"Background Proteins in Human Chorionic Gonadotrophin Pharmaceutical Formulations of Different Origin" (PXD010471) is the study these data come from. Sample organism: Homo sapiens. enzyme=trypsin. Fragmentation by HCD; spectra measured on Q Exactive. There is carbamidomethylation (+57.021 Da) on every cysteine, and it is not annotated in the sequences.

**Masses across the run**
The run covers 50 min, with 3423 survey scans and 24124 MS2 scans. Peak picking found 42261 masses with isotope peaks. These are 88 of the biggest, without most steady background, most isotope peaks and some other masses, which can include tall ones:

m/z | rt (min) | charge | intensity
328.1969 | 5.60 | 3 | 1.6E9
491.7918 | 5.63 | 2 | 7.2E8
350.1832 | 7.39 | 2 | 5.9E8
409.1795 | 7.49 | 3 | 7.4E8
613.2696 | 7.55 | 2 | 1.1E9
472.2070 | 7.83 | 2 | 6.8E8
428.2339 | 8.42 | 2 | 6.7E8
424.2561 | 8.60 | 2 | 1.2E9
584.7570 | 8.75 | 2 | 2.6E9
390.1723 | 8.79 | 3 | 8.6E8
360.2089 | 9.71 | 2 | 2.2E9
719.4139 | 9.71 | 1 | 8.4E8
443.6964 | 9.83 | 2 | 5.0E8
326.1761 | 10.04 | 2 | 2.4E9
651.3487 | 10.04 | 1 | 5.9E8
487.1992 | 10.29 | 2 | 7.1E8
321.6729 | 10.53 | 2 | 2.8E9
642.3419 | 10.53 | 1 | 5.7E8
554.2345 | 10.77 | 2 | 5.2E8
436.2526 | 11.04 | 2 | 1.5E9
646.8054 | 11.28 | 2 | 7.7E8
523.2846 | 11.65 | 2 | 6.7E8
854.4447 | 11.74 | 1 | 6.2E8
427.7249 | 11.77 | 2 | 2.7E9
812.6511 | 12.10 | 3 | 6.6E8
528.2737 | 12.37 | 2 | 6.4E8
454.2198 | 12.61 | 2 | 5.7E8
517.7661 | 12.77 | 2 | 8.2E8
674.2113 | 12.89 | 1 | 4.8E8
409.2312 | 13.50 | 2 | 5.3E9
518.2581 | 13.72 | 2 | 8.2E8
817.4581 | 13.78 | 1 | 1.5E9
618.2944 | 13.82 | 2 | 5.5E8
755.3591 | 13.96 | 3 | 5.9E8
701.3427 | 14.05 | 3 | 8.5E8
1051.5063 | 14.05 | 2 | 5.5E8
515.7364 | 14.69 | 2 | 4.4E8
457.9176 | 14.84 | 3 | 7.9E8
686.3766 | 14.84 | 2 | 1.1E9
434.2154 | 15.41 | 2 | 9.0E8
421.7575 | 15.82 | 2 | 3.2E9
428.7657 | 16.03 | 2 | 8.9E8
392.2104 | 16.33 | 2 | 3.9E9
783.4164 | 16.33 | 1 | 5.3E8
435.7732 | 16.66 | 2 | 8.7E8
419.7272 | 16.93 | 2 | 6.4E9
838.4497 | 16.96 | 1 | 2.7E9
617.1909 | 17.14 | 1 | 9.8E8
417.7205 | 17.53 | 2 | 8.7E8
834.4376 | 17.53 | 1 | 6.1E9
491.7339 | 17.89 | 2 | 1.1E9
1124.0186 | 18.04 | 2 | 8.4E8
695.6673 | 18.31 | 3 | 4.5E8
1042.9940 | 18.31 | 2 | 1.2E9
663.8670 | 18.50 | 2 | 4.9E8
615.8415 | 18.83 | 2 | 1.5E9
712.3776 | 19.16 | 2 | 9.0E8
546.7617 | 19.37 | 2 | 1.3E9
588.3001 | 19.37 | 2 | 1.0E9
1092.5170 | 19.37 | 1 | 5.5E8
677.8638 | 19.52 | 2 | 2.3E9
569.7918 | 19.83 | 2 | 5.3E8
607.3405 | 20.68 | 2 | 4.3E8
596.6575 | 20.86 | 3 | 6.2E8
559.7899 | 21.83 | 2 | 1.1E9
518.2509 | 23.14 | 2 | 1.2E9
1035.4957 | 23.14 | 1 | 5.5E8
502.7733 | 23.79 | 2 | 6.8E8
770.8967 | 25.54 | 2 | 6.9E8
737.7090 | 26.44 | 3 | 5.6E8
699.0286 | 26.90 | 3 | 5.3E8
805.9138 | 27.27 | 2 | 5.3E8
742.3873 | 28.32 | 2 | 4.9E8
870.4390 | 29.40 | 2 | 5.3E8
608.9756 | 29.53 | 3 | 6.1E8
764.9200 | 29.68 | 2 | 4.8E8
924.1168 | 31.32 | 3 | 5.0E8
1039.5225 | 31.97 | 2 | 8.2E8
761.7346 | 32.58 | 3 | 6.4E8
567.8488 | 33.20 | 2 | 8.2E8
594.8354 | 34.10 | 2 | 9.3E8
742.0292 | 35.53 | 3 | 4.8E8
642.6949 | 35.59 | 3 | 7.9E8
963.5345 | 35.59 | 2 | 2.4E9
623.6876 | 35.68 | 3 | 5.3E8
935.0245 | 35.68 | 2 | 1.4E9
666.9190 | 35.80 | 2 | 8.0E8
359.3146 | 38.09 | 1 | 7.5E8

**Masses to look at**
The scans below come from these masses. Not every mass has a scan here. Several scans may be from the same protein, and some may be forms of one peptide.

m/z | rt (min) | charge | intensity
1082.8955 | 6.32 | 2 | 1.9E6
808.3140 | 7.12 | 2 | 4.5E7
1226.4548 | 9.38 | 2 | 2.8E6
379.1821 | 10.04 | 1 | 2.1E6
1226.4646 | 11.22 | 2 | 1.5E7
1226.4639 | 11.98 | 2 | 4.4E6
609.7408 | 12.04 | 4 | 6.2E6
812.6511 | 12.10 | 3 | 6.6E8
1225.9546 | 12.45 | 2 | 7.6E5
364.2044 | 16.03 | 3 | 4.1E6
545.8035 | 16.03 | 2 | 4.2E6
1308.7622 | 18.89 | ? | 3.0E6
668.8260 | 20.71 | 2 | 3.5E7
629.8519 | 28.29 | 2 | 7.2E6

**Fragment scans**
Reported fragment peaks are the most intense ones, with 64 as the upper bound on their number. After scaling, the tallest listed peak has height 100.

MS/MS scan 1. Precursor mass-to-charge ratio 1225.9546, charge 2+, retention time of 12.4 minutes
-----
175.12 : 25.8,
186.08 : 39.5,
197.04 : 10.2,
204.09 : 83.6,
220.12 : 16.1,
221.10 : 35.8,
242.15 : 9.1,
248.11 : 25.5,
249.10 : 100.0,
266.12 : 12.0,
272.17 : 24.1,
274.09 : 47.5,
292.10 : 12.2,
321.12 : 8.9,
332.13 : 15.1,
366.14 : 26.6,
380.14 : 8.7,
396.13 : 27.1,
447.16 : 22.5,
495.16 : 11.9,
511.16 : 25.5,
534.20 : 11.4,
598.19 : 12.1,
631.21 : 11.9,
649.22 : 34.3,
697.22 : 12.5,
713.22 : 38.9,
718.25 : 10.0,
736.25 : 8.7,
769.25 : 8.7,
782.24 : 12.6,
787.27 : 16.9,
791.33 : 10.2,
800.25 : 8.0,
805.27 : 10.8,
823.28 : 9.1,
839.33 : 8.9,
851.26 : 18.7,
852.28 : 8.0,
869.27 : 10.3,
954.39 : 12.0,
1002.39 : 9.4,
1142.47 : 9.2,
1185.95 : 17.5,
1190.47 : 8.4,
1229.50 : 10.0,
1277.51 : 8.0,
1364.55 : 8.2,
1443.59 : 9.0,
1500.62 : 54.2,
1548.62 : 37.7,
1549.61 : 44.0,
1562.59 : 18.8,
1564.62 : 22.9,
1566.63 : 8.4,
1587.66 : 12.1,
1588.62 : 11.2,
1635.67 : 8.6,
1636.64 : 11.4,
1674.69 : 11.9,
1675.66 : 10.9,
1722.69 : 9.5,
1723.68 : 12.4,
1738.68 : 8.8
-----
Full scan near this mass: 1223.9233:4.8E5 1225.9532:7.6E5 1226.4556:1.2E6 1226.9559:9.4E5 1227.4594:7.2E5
Fragment annotation:
175.12	y1
839.33	y6
1002.39	y7
1190.47	y9
1277.51	y10
1364.55	y11
1564.62	y13
1738.68	y15
249.10	b2
396.13	b3
511.16	b4
598.19	b5
713.22	b6
800.25	b7
332.13	b3-CH4SO
447.16	b4-CH4SO
534.20	b5-CH4SO
649.22	b6-CH4SO
736.25	b7-CH4SO
782.24	b7-H2O
823.28	b8-CH4SO
869.27	b8-H2O
221.10	a2
Proposed sequence: [Gln->pyro-Glu]-QHM[Oxidation]DSDSSP[Oxidation]SSSSTYCNQMMR (prob. 0.99)

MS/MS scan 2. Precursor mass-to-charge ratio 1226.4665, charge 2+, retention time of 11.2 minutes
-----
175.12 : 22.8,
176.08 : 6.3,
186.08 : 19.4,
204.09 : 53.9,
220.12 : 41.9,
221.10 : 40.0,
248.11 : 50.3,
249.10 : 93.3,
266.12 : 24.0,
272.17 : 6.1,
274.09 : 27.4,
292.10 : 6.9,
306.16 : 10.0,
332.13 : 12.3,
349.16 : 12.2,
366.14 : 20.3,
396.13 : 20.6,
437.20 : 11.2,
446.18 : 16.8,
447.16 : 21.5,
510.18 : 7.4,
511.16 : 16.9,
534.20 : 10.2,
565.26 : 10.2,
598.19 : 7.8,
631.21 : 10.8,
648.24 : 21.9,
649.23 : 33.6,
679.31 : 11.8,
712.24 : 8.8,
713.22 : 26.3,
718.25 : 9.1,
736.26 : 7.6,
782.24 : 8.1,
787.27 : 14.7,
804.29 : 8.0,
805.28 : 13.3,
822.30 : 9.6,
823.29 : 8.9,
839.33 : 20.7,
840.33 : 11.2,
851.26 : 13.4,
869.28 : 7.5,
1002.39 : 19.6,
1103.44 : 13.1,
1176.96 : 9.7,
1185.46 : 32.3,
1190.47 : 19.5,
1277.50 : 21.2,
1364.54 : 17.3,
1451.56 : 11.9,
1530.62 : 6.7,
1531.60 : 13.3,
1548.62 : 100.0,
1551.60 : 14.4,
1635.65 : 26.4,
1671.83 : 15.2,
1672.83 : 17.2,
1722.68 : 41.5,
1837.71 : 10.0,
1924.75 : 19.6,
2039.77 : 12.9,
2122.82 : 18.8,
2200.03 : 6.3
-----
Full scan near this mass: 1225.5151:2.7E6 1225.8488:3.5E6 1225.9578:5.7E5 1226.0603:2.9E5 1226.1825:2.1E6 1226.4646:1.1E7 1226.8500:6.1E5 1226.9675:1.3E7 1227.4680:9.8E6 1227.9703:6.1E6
Against scan 1, the neutral mass is about 1.02 Da heavier. The peaks in common include that scan's y1, y6, y7, y9, y10 and y11.
Fragment annotation:
175.12	y1
306.16	y2
437.20	y3
565.26	y4
679.31	y5
839.33	y6
1002.39	y7
1103.44	y8
1190.47	y9
1277.50	y10
1364.54	y11
1451.56	y12
1548.62	y13
1635.65	y14
1722.68	y15
1837.71	y16
1924.75	y17
2039.77	y18
266.12	b2
822.30	y6-NH3
1530.62	y13-H2O
1531.60	y13-NH3
2122.82	y19-CH4SO
248.11	b2-H2O
249.10	b2-NH3
349.16	b3-CH4SO
396.13	b3-NH3
510.18	b4-H2O
511.16	b4-NH3
598.19	b5-NH3
712.24	b6-H2O
713.22	b6-NH3
Proposed sequence: QHM[Oxidation]DSDSSPSSSSTYCNQMMR (prob. 0.99)

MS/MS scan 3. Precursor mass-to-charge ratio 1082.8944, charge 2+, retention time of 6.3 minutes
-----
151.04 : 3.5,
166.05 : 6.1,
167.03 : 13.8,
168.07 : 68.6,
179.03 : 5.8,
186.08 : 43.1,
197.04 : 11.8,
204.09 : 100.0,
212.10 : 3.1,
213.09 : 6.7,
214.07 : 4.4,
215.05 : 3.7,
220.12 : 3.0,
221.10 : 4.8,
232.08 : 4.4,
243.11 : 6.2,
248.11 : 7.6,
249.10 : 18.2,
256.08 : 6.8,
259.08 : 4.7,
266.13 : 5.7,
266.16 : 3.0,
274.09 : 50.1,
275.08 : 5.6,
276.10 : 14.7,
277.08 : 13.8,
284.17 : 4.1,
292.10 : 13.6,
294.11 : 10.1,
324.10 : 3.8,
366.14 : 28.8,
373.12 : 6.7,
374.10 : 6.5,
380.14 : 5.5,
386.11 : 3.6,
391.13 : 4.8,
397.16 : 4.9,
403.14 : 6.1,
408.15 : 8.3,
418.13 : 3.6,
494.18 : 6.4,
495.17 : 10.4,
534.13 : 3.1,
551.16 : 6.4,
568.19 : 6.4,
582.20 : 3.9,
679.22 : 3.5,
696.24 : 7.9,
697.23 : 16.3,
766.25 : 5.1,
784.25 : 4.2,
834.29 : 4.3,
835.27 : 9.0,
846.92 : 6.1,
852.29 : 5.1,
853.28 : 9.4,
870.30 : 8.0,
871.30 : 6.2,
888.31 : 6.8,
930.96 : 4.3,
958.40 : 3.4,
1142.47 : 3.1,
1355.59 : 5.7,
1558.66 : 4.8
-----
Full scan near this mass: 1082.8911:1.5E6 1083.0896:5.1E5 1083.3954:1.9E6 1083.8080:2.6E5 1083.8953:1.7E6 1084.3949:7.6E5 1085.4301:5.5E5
Fragment annotation:
166.05	y1
294.11	y2
408.15	y3
568.19	y4
266.13	b2
397.16	b3
888.31	b8
276.10	y2-H2O
277.08	y2-NH3
391.13	y3-NH3
551.16	y4-NH3
248.11	b2-H2O
249.10	b2-NH3
380.14	b3-NH3
494.18	b4-H2O
495.17	b4-NH3
582.20	b5-NH3
696.24	b6-H2O
697.23	b6-NH3
784.25	b7-NH3
870.30	b8-H2O
403.14	int. CNQ
Proposed sequence: QHMDSDSSPSSSSTYCNQM[Oxidation] (prob. 0.90)

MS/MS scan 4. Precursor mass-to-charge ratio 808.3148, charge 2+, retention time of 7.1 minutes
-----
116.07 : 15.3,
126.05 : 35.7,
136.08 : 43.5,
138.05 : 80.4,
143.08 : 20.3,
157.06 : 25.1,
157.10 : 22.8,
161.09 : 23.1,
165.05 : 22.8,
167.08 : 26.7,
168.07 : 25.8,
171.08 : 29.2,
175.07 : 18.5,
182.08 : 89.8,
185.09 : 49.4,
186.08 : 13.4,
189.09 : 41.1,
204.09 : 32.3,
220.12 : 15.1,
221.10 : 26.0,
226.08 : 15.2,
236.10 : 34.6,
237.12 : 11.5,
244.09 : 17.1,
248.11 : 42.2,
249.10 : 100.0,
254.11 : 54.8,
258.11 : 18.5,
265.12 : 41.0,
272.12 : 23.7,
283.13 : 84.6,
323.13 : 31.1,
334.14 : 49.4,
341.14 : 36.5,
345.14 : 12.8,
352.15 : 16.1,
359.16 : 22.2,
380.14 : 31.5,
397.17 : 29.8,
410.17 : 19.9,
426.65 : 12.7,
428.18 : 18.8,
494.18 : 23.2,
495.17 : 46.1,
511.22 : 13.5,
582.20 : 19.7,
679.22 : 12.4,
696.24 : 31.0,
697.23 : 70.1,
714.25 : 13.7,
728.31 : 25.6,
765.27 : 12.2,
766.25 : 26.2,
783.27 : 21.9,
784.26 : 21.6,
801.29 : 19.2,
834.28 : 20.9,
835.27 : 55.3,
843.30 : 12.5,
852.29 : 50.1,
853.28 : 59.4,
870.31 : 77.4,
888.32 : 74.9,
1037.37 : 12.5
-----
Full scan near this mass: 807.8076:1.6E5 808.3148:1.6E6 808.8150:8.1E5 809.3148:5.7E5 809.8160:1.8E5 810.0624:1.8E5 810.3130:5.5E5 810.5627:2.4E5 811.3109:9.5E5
Fragment annotation:
182.08	y1
283.13	y2
728.31	y7
397.17	b3
714.25	b6
801.29	b7
888.32	b8
265.12	y2-H2O
352.15	y3-H2O
248.11	b2-H2O
249.10	b2-NH3
380.14	b3-NH3
494.18	b4-H2O
495.17	b4-NH3
582.20	b5-NH3
696.24	b6-H2O
697.23	b6-NH3
783.27	b7-H2O
784.26	b7-NH3
870.31	b8-H2O
157.06	int. SS-H2O
157.10	int. SP-CO
161.09	int. ST-CO
167.08	int. SP-H2O
171.08	int. ST-H2O
175.07	int. SS
185.09	int. SP
189.09	int. ST
254.11	int. SSP-H2O
272.12	int. SSP
359.16	int. SSPS
136.08	Y immonium
Proposed sequence: QHMDSDSSPSSSSTY (prob. 0.90)

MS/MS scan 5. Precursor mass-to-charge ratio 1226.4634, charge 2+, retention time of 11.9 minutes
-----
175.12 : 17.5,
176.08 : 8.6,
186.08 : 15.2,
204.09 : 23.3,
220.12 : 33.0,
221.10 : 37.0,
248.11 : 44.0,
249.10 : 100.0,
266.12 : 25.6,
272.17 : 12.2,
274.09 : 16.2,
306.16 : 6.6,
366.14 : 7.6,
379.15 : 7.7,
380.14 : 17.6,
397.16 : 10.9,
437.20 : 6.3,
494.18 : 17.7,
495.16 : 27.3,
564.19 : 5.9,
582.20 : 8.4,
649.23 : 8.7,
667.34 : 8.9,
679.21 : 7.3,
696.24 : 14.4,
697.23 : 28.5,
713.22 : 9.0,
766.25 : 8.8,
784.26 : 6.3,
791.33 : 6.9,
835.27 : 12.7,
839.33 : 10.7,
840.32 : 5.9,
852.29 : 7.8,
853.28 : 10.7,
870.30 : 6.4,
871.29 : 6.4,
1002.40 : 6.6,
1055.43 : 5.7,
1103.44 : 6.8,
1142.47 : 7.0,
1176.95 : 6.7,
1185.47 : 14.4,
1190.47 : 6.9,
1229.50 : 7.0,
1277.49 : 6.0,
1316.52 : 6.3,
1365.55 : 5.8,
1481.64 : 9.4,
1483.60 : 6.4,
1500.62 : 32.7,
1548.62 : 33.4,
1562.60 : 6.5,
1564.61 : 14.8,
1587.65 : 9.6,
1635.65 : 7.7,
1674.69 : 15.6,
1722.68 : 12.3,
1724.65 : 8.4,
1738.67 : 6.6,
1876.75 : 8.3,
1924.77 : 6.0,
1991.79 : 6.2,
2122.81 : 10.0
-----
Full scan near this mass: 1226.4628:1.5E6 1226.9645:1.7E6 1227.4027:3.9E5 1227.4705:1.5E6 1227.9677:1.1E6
Same precursor as scan 2. A modification may sit on another residue here, which would move the fragments between the two sites. Shared peaks include scan 2's y1, y2, y3, y6, y7, y8, y9 and y10.
Fragment annotation:
175.12	y1
306.16	y2
437.20	y3
839.33	y6
1002.40	y7
1103.44	y8
1190.47	y9
1277.49	y10
1564.61	y13
1738.67	y15
266.12	b2
397.16	b3
248.11	b2-H2O
249.10	b2-NH3
379.15	b3-H2O
380.14	b3-NH3
494.18	b4-H2O
495.16	b4-NH3
582.20	b5-NH3
696.24	b6-H2O
697.23	b6-NH3
784.26	b7-NH3
870.30	b8-H2O
871.29	b8-NH3
Proposed sequence: QHMDSDSSP[Oxidation]SSSSTYCNQMMR (prob. 0.99)

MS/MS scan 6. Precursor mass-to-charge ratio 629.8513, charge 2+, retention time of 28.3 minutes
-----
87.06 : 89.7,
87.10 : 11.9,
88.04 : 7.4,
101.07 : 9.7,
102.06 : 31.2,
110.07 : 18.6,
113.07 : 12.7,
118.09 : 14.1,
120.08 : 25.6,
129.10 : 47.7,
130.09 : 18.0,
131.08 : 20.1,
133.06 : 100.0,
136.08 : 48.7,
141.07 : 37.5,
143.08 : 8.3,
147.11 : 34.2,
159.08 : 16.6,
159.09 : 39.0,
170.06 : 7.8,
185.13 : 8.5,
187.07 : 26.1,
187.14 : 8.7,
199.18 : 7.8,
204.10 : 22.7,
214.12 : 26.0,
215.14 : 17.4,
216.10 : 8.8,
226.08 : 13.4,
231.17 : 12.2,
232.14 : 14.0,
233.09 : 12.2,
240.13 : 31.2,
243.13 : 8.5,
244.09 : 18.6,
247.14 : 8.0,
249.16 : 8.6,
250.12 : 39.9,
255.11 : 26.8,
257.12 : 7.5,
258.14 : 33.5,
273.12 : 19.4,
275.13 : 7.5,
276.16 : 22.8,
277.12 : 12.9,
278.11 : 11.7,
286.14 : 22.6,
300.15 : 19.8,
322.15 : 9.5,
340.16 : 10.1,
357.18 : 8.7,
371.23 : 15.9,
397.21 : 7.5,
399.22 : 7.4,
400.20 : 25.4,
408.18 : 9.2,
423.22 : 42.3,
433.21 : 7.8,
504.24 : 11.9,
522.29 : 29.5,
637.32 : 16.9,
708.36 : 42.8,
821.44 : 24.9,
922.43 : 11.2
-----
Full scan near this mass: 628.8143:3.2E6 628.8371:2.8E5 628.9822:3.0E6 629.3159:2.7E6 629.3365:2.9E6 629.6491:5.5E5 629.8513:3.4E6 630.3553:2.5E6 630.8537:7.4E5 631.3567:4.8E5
Fragment annotation:
147.11	y1
276.16	y2
159.08	b2
357.18	b4
129.10	y1-H2O
130.09	y1-NH3
258.14	y2-H2O
141.07	b2-H2O
131.08	a2
101.07	Q immonium
102.06	E immonium
Proposed sequence: TGPTVTQVKAEK (prob. 0.20) or EKLEATINELV (prob. 0.15)
The fragments do not clearly separate these candidates.
Apparently also in the isolation window: GTNYLADVFEK, 2+, precursor 628.81. Ions: b3 273.12, y3 423.22, y4 522.29, y5 637.32, y6 708.36, y7 821.44

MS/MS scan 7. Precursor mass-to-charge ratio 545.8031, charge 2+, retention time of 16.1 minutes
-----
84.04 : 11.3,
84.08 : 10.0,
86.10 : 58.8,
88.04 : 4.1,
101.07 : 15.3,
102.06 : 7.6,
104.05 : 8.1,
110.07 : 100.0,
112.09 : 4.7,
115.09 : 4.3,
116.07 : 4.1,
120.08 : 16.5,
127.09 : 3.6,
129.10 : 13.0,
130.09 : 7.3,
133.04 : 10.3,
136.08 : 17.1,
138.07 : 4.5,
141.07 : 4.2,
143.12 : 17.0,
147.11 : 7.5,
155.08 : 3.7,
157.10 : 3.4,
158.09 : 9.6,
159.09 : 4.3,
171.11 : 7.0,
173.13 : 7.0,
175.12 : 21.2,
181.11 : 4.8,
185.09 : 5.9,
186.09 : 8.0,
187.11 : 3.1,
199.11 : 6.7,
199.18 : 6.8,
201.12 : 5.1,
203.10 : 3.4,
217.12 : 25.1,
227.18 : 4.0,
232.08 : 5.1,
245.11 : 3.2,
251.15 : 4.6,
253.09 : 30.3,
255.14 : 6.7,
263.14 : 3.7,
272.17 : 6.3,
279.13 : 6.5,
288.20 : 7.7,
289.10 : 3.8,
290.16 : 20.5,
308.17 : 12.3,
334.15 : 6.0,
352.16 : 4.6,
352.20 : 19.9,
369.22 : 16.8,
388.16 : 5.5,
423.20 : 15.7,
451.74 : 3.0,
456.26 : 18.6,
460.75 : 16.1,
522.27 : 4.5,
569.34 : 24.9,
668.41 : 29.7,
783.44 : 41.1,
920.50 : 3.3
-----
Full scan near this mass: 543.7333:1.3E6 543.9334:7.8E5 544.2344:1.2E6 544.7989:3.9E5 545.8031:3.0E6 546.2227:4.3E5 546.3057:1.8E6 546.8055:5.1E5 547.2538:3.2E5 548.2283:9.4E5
Fragment annotation:
175.12	y1
272.17	y2
369.22	y3
456.26	y4
569.34	y5
668.41	y6
783.44	y7
920.50	y8
460.75	y8^2
171.11	b2
308.17	b3
423.20	b4
522.27	b5
158.09	y1-NH3
255.14	y2-NH3
352.20	y3-NH3
451.74	y8-H2O^2
290.16	b3-H2O
143.12	a2
157.10	int. SP-CO
173.13	int. LS-CO
185.09	int. SP
201.12	int. LS
251.15	int. LH
253.09	int. HD
352.16	int. HDV
86.10	L/I immonium
88.04	D immonium
110.07	H immonium
112.09	R-NH3 immonium
Proposed sequence: GLHDVLSPPR (prob. 0.99)

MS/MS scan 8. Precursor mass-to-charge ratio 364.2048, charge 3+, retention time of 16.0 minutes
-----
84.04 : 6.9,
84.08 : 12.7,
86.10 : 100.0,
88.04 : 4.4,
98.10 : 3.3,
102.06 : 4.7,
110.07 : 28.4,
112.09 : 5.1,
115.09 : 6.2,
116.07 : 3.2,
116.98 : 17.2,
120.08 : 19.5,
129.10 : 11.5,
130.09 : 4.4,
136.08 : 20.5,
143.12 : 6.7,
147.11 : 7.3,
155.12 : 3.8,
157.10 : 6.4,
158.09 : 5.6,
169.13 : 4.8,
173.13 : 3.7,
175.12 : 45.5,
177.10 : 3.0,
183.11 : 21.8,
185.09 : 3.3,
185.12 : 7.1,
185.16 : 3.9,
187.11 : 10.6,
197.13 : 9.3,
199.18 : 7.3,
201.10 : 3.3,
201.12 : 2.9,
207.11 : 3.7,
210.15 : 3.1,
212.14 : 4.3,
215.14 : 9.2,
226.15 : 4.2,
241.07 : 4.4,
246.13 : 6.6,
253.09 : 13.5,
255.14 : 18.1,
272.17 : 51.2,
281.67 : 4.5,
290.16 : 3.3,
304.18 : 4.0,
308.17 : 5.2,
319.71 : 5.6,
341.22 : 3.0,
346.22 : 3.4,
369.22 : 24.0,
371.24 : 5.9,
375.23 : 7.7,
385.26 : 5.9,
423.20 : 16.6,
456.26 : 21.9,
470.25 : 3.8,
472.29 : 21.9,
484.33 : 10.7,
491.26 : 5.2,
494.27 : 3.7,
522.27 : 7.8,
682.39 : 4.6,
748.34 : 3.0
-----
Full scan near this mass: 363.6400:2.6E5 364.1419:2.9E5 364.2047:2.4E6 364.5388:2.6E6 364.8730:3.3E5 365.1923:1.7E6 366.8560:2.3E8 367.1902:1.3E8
Same neutral mass as scan 7, at another charge and at about the same time. The peaks in common include scan 7's b3, b4, b5, y1, y2, y3 and y4.
Fragment annotation:
175.12	y1
272.17	y2
369.22	y3
185.12	y3^2
456.26	y4
308.17	b3
423.20	b4
522.27	b5
158.09	y1-NH3
255.14	y2-NH3
290.16	b3-H2O
143.12	a2
494.27	a5
157.10	int. SP-CO
173.13	int. LS-CO
183.11	int. LS-H2O
185.09	int. SP
201.12	int. LS
253.09	int. HD
86.10	L/I immonium
88.04	D immonium
110.07	H immonium
112.09	R-NH3 immonium
Proposed sequence: GLHDVLSPPR (prob. 0.99)

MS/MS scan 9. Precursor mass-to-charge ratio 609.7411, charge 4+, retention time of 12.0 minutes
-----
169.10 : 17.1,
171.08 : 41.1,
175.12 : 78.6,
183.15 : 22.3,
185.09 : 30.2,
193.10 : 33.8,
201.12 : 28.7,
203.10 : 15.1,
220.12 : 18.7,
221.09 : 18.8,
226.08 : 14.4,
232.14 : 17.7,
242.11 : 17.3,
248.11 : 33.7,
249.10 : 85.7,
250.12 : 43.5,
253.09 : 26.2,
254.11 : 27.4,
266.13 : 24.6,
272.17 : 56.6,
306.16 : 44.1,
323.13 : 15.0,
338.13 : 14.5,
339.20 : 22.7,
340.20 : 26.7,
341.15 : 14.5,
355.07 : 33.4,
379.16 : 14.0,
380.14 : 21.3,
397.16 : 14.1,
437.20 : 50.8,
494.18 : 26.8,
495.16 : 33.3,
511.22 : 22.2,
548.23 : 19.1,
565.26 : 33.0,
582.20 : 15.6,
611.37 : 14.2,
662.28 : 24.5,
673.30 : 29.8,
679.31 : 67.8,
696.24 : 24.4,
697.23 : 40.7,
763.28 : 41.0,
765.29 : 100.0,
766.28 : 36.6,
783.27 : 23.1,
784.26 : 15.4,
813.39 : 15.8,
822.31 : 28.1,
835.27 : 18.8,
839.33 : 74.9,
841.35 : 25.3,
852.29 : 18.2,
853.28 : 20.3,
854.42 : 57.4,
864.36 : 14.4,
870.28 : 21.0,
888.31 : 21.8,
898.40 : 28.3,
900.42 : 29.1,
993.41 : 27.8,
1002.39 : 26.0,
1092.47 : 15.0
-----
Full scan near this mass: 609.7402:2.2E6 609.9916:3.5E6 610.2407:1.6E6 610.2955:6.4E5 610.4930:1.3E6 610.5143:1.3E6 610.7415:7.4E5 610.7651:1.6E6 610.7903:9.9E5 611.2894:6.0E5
Relative to scan 5, this peptide measures about 15.98 Da lighter. Shared peaks include scan 5's b2, b3, y1, y2, y3, y6 and y7.
Fragment annotation:
175.12	y1
306.16	y2
437.20	y3
565.26	y4
679.31	y5
839.33	y6
1002.39	y7
266.13	b2
397.16	b3
888.31	b8
548.23	y4-NH3
662.28	y5-NH3
822.31	y6-NH3
248.11	b2-H2O
249.10	b2-NH3
379.16	b3-H2O
380.14	b3-NH3
494.18	b4-H2O
495.16	b4-NH3
582.20	b5-NH3
696.24	b6-H2O
697.23	b6-NH3
783.27	b7-H2O
784.26	b7-NH3
185.09	int. SP
Proposed sequence: QHMDSDSSPSSSSTYCNQMMR (prob. 0.99)

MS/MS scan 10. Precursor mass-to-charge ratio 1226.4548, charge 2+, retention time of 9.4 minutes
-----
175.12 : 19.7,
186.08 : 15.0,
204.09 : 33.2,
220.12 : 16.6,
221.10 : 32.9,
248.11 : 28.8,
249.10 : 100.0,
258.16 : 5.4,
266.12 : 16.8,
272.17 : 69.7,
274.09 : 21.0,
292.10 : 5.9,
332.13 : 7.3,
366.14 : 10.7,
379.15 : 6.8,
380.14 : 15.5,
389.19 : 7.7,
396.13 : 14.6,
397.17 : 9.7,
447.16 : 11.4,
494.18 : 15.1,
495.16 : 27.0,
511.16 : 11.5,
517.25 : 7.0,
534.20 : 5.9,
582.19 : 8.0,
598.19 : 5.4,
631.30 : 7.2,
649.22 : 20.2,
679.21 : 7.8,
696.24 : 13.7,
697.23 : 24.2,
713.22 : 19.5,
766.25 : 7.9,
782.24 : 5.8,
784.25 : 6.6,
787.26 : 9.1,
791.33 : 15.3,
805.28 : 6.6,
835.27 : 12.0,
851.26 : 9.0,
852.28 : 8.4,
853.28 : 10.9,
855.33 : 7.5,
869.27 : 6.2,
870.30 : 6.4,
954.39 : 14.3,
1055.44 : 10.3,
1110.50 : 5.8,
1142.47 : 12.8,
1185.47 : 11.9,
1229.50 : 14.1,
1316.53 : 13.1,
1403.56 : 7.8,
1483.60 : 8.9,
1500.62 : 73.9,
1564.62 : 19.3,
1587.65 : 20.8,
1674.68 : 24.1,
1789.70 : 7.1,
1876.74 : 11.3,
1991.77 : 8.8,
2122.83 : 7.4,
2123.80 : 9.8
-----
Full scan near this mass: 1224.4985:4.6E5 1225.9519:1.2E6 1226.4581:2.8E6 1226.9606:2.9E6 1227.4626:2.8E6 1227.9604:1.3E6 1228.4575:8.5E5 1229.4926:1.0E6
Fragment annotation:
175.12	y1
855.33	y6
1564.62	y13
266.12	b2
397.17	b3
389.19	y3-CH4SO
517.25	y4-CH4SO
631.30	y5-CH4SO
791.33	y6-CH4SO
954.39	y7-CH4SO
1055.44	y8-CH4SO
1142.47	y9-CH4SO
1229.50	y10-CH4SO
1316.53	y11-CH4SO
1403.56	y12-CH4SO
1500.62	y13-CH4SO
1587.65	y14-CH4SO
1674.68	y15-CH4SO
1789.70	y16-CH4SO
1876.74	y17-CH4SO
1991.77	y18-CH4SO
248.11	b2-H2O
249.10	b2-NH3
379.15	b3-H2O
380.14	b3-NH3
494.18	b4-H2O
495.16	b4-NH3
582.19	b5-NH3
696.24	b6-H2O
697.23	b6-NH3
784.25	b7-NH3
870.30	b8-H2O
Proposed sequence: QHMDSDSSPSSSSTYCNQM[Oxidation]MR (prob. 0.45) or QHMDSDSSPSSSSTYCNQMM[Oxidation]R (prob. 0.45)
The doubt is over which residue is modified.

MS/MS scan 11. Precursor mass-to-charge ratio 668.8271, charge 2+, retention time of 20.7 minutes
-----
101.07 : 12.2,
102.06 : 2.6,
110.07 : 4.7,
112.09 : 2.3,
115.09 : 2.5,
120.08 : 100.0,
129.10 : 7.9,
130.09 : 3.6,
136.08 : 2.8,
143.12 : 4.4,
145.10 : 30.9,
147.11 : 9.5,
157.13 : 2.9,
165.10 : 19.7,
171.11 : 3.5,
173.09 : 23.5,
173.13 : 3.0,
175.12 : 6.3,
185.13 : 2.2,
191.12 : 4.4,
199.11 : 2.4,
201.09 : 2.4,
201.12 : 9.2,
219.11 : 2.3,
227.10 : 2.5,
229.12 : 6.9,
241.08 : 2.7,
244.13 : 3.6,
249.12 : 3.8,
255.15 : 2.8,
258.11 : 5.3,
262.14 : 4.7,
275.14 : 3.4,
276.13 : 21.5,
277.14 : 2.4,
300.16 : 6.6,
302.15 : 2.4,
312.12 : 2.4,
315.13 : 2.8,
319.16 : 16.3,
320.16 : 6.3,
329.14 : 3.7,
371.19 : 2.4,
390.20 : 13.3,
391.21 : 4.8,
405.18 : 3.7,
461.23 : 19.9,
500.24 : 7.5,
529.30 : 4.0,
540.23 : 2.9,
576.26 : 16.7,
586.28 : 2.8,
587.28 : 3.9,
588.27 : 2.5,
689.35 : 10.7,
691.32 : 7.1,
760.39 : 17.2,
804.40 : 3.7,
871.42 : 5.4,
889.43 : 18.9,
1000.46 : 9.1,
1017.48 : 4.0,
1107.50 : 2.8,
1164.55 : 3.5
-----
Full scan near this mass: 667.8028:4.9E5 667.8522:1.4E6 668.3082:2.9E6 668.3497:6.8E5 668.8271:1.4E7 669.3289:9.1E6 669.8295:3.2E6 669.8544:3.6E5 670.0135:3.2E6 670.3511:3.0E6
Fragment annotation:
147.11	y1
262.14	y2
319.16	y3
390.20	y4
461.23	y5
576.26	y6
689.35	y7
760.39	y8
889.43	y9
1017.48	y10
1164.55	y11
173.09	b2
320.16	b3
129.10	y1-H2O
130.09	y1-NH3
244.13	y2-H2O
871.42	y9-H2O
500.24	y10-H2O^2
302.15	b3-H2O
145.10	a2
157.13	int. AL-CO
185.13	int. AL
191.12	int. AF-CO
201.09	int. EA
201.12	int. LD-CO
219.11	int. AF
229.12	int. LD
258.11	int. QE
276.13	int. FQ
300.16	int. ALD
329.14	int. QEA
371.19	int. ALDA
405.18	int. FQE
101.07	Q immonium
102.06	E immonium
120.08	F immonium
Proposed sequence: TAFQEALDAAGDK (prob. 0.99)

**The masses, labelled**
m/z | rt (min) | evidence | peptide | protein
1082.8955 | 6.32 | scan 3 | QHMDSDSSPSSSSTYCNQM[Oxidation] | RNASE1
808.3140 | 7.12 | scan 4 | QHMDSDSSPSSSSTY | RNASE1
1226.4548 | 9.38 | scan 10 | QHMDSDSSPSSSSTYCNQM[Oxidation]MR (site uncertain) | RNASE1
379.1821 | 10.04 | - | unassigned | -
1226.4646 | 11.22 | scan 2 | QHM[Oxidation]DSDSSPSSSSTYCNQMMR | RNASE1
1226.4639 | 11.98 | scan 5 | QHMDSDSSP[Oxidation]SSSSTYCNQMMR | RNASE1
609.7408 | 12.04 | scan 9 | QHMDSDSSPSSSSTYCNQMMR | RNASE1
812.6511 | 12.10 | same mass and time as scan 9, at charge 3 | QHMDSDSSPSSSSTYCNQMMR | RNASE1
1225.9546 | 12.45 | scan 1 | [Gln->pyro-Glu]-QHM[Oxidation]DSDSSP[Oxidation]SSSSTYCNQMMR | RNASE1
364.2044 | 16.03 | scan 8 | GLHDVLSPPR | BAMBI
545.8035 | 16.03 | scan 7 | GLHDVLSPPR | BAMBI
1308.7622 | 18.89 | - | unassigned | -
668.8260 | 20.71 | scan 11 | TAFQEALDAAGDK | TXN
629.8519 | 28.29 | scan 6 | TGPTVTQVKAEK (only a guess) | -

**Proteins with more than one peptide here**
- Scans 1, 2, 3, 4, 5, 9 and 10: 3 peptides of Ribonuclease pancreatic (RNASE1, P07998). These scans cover residues 39-59 of its 156 residues.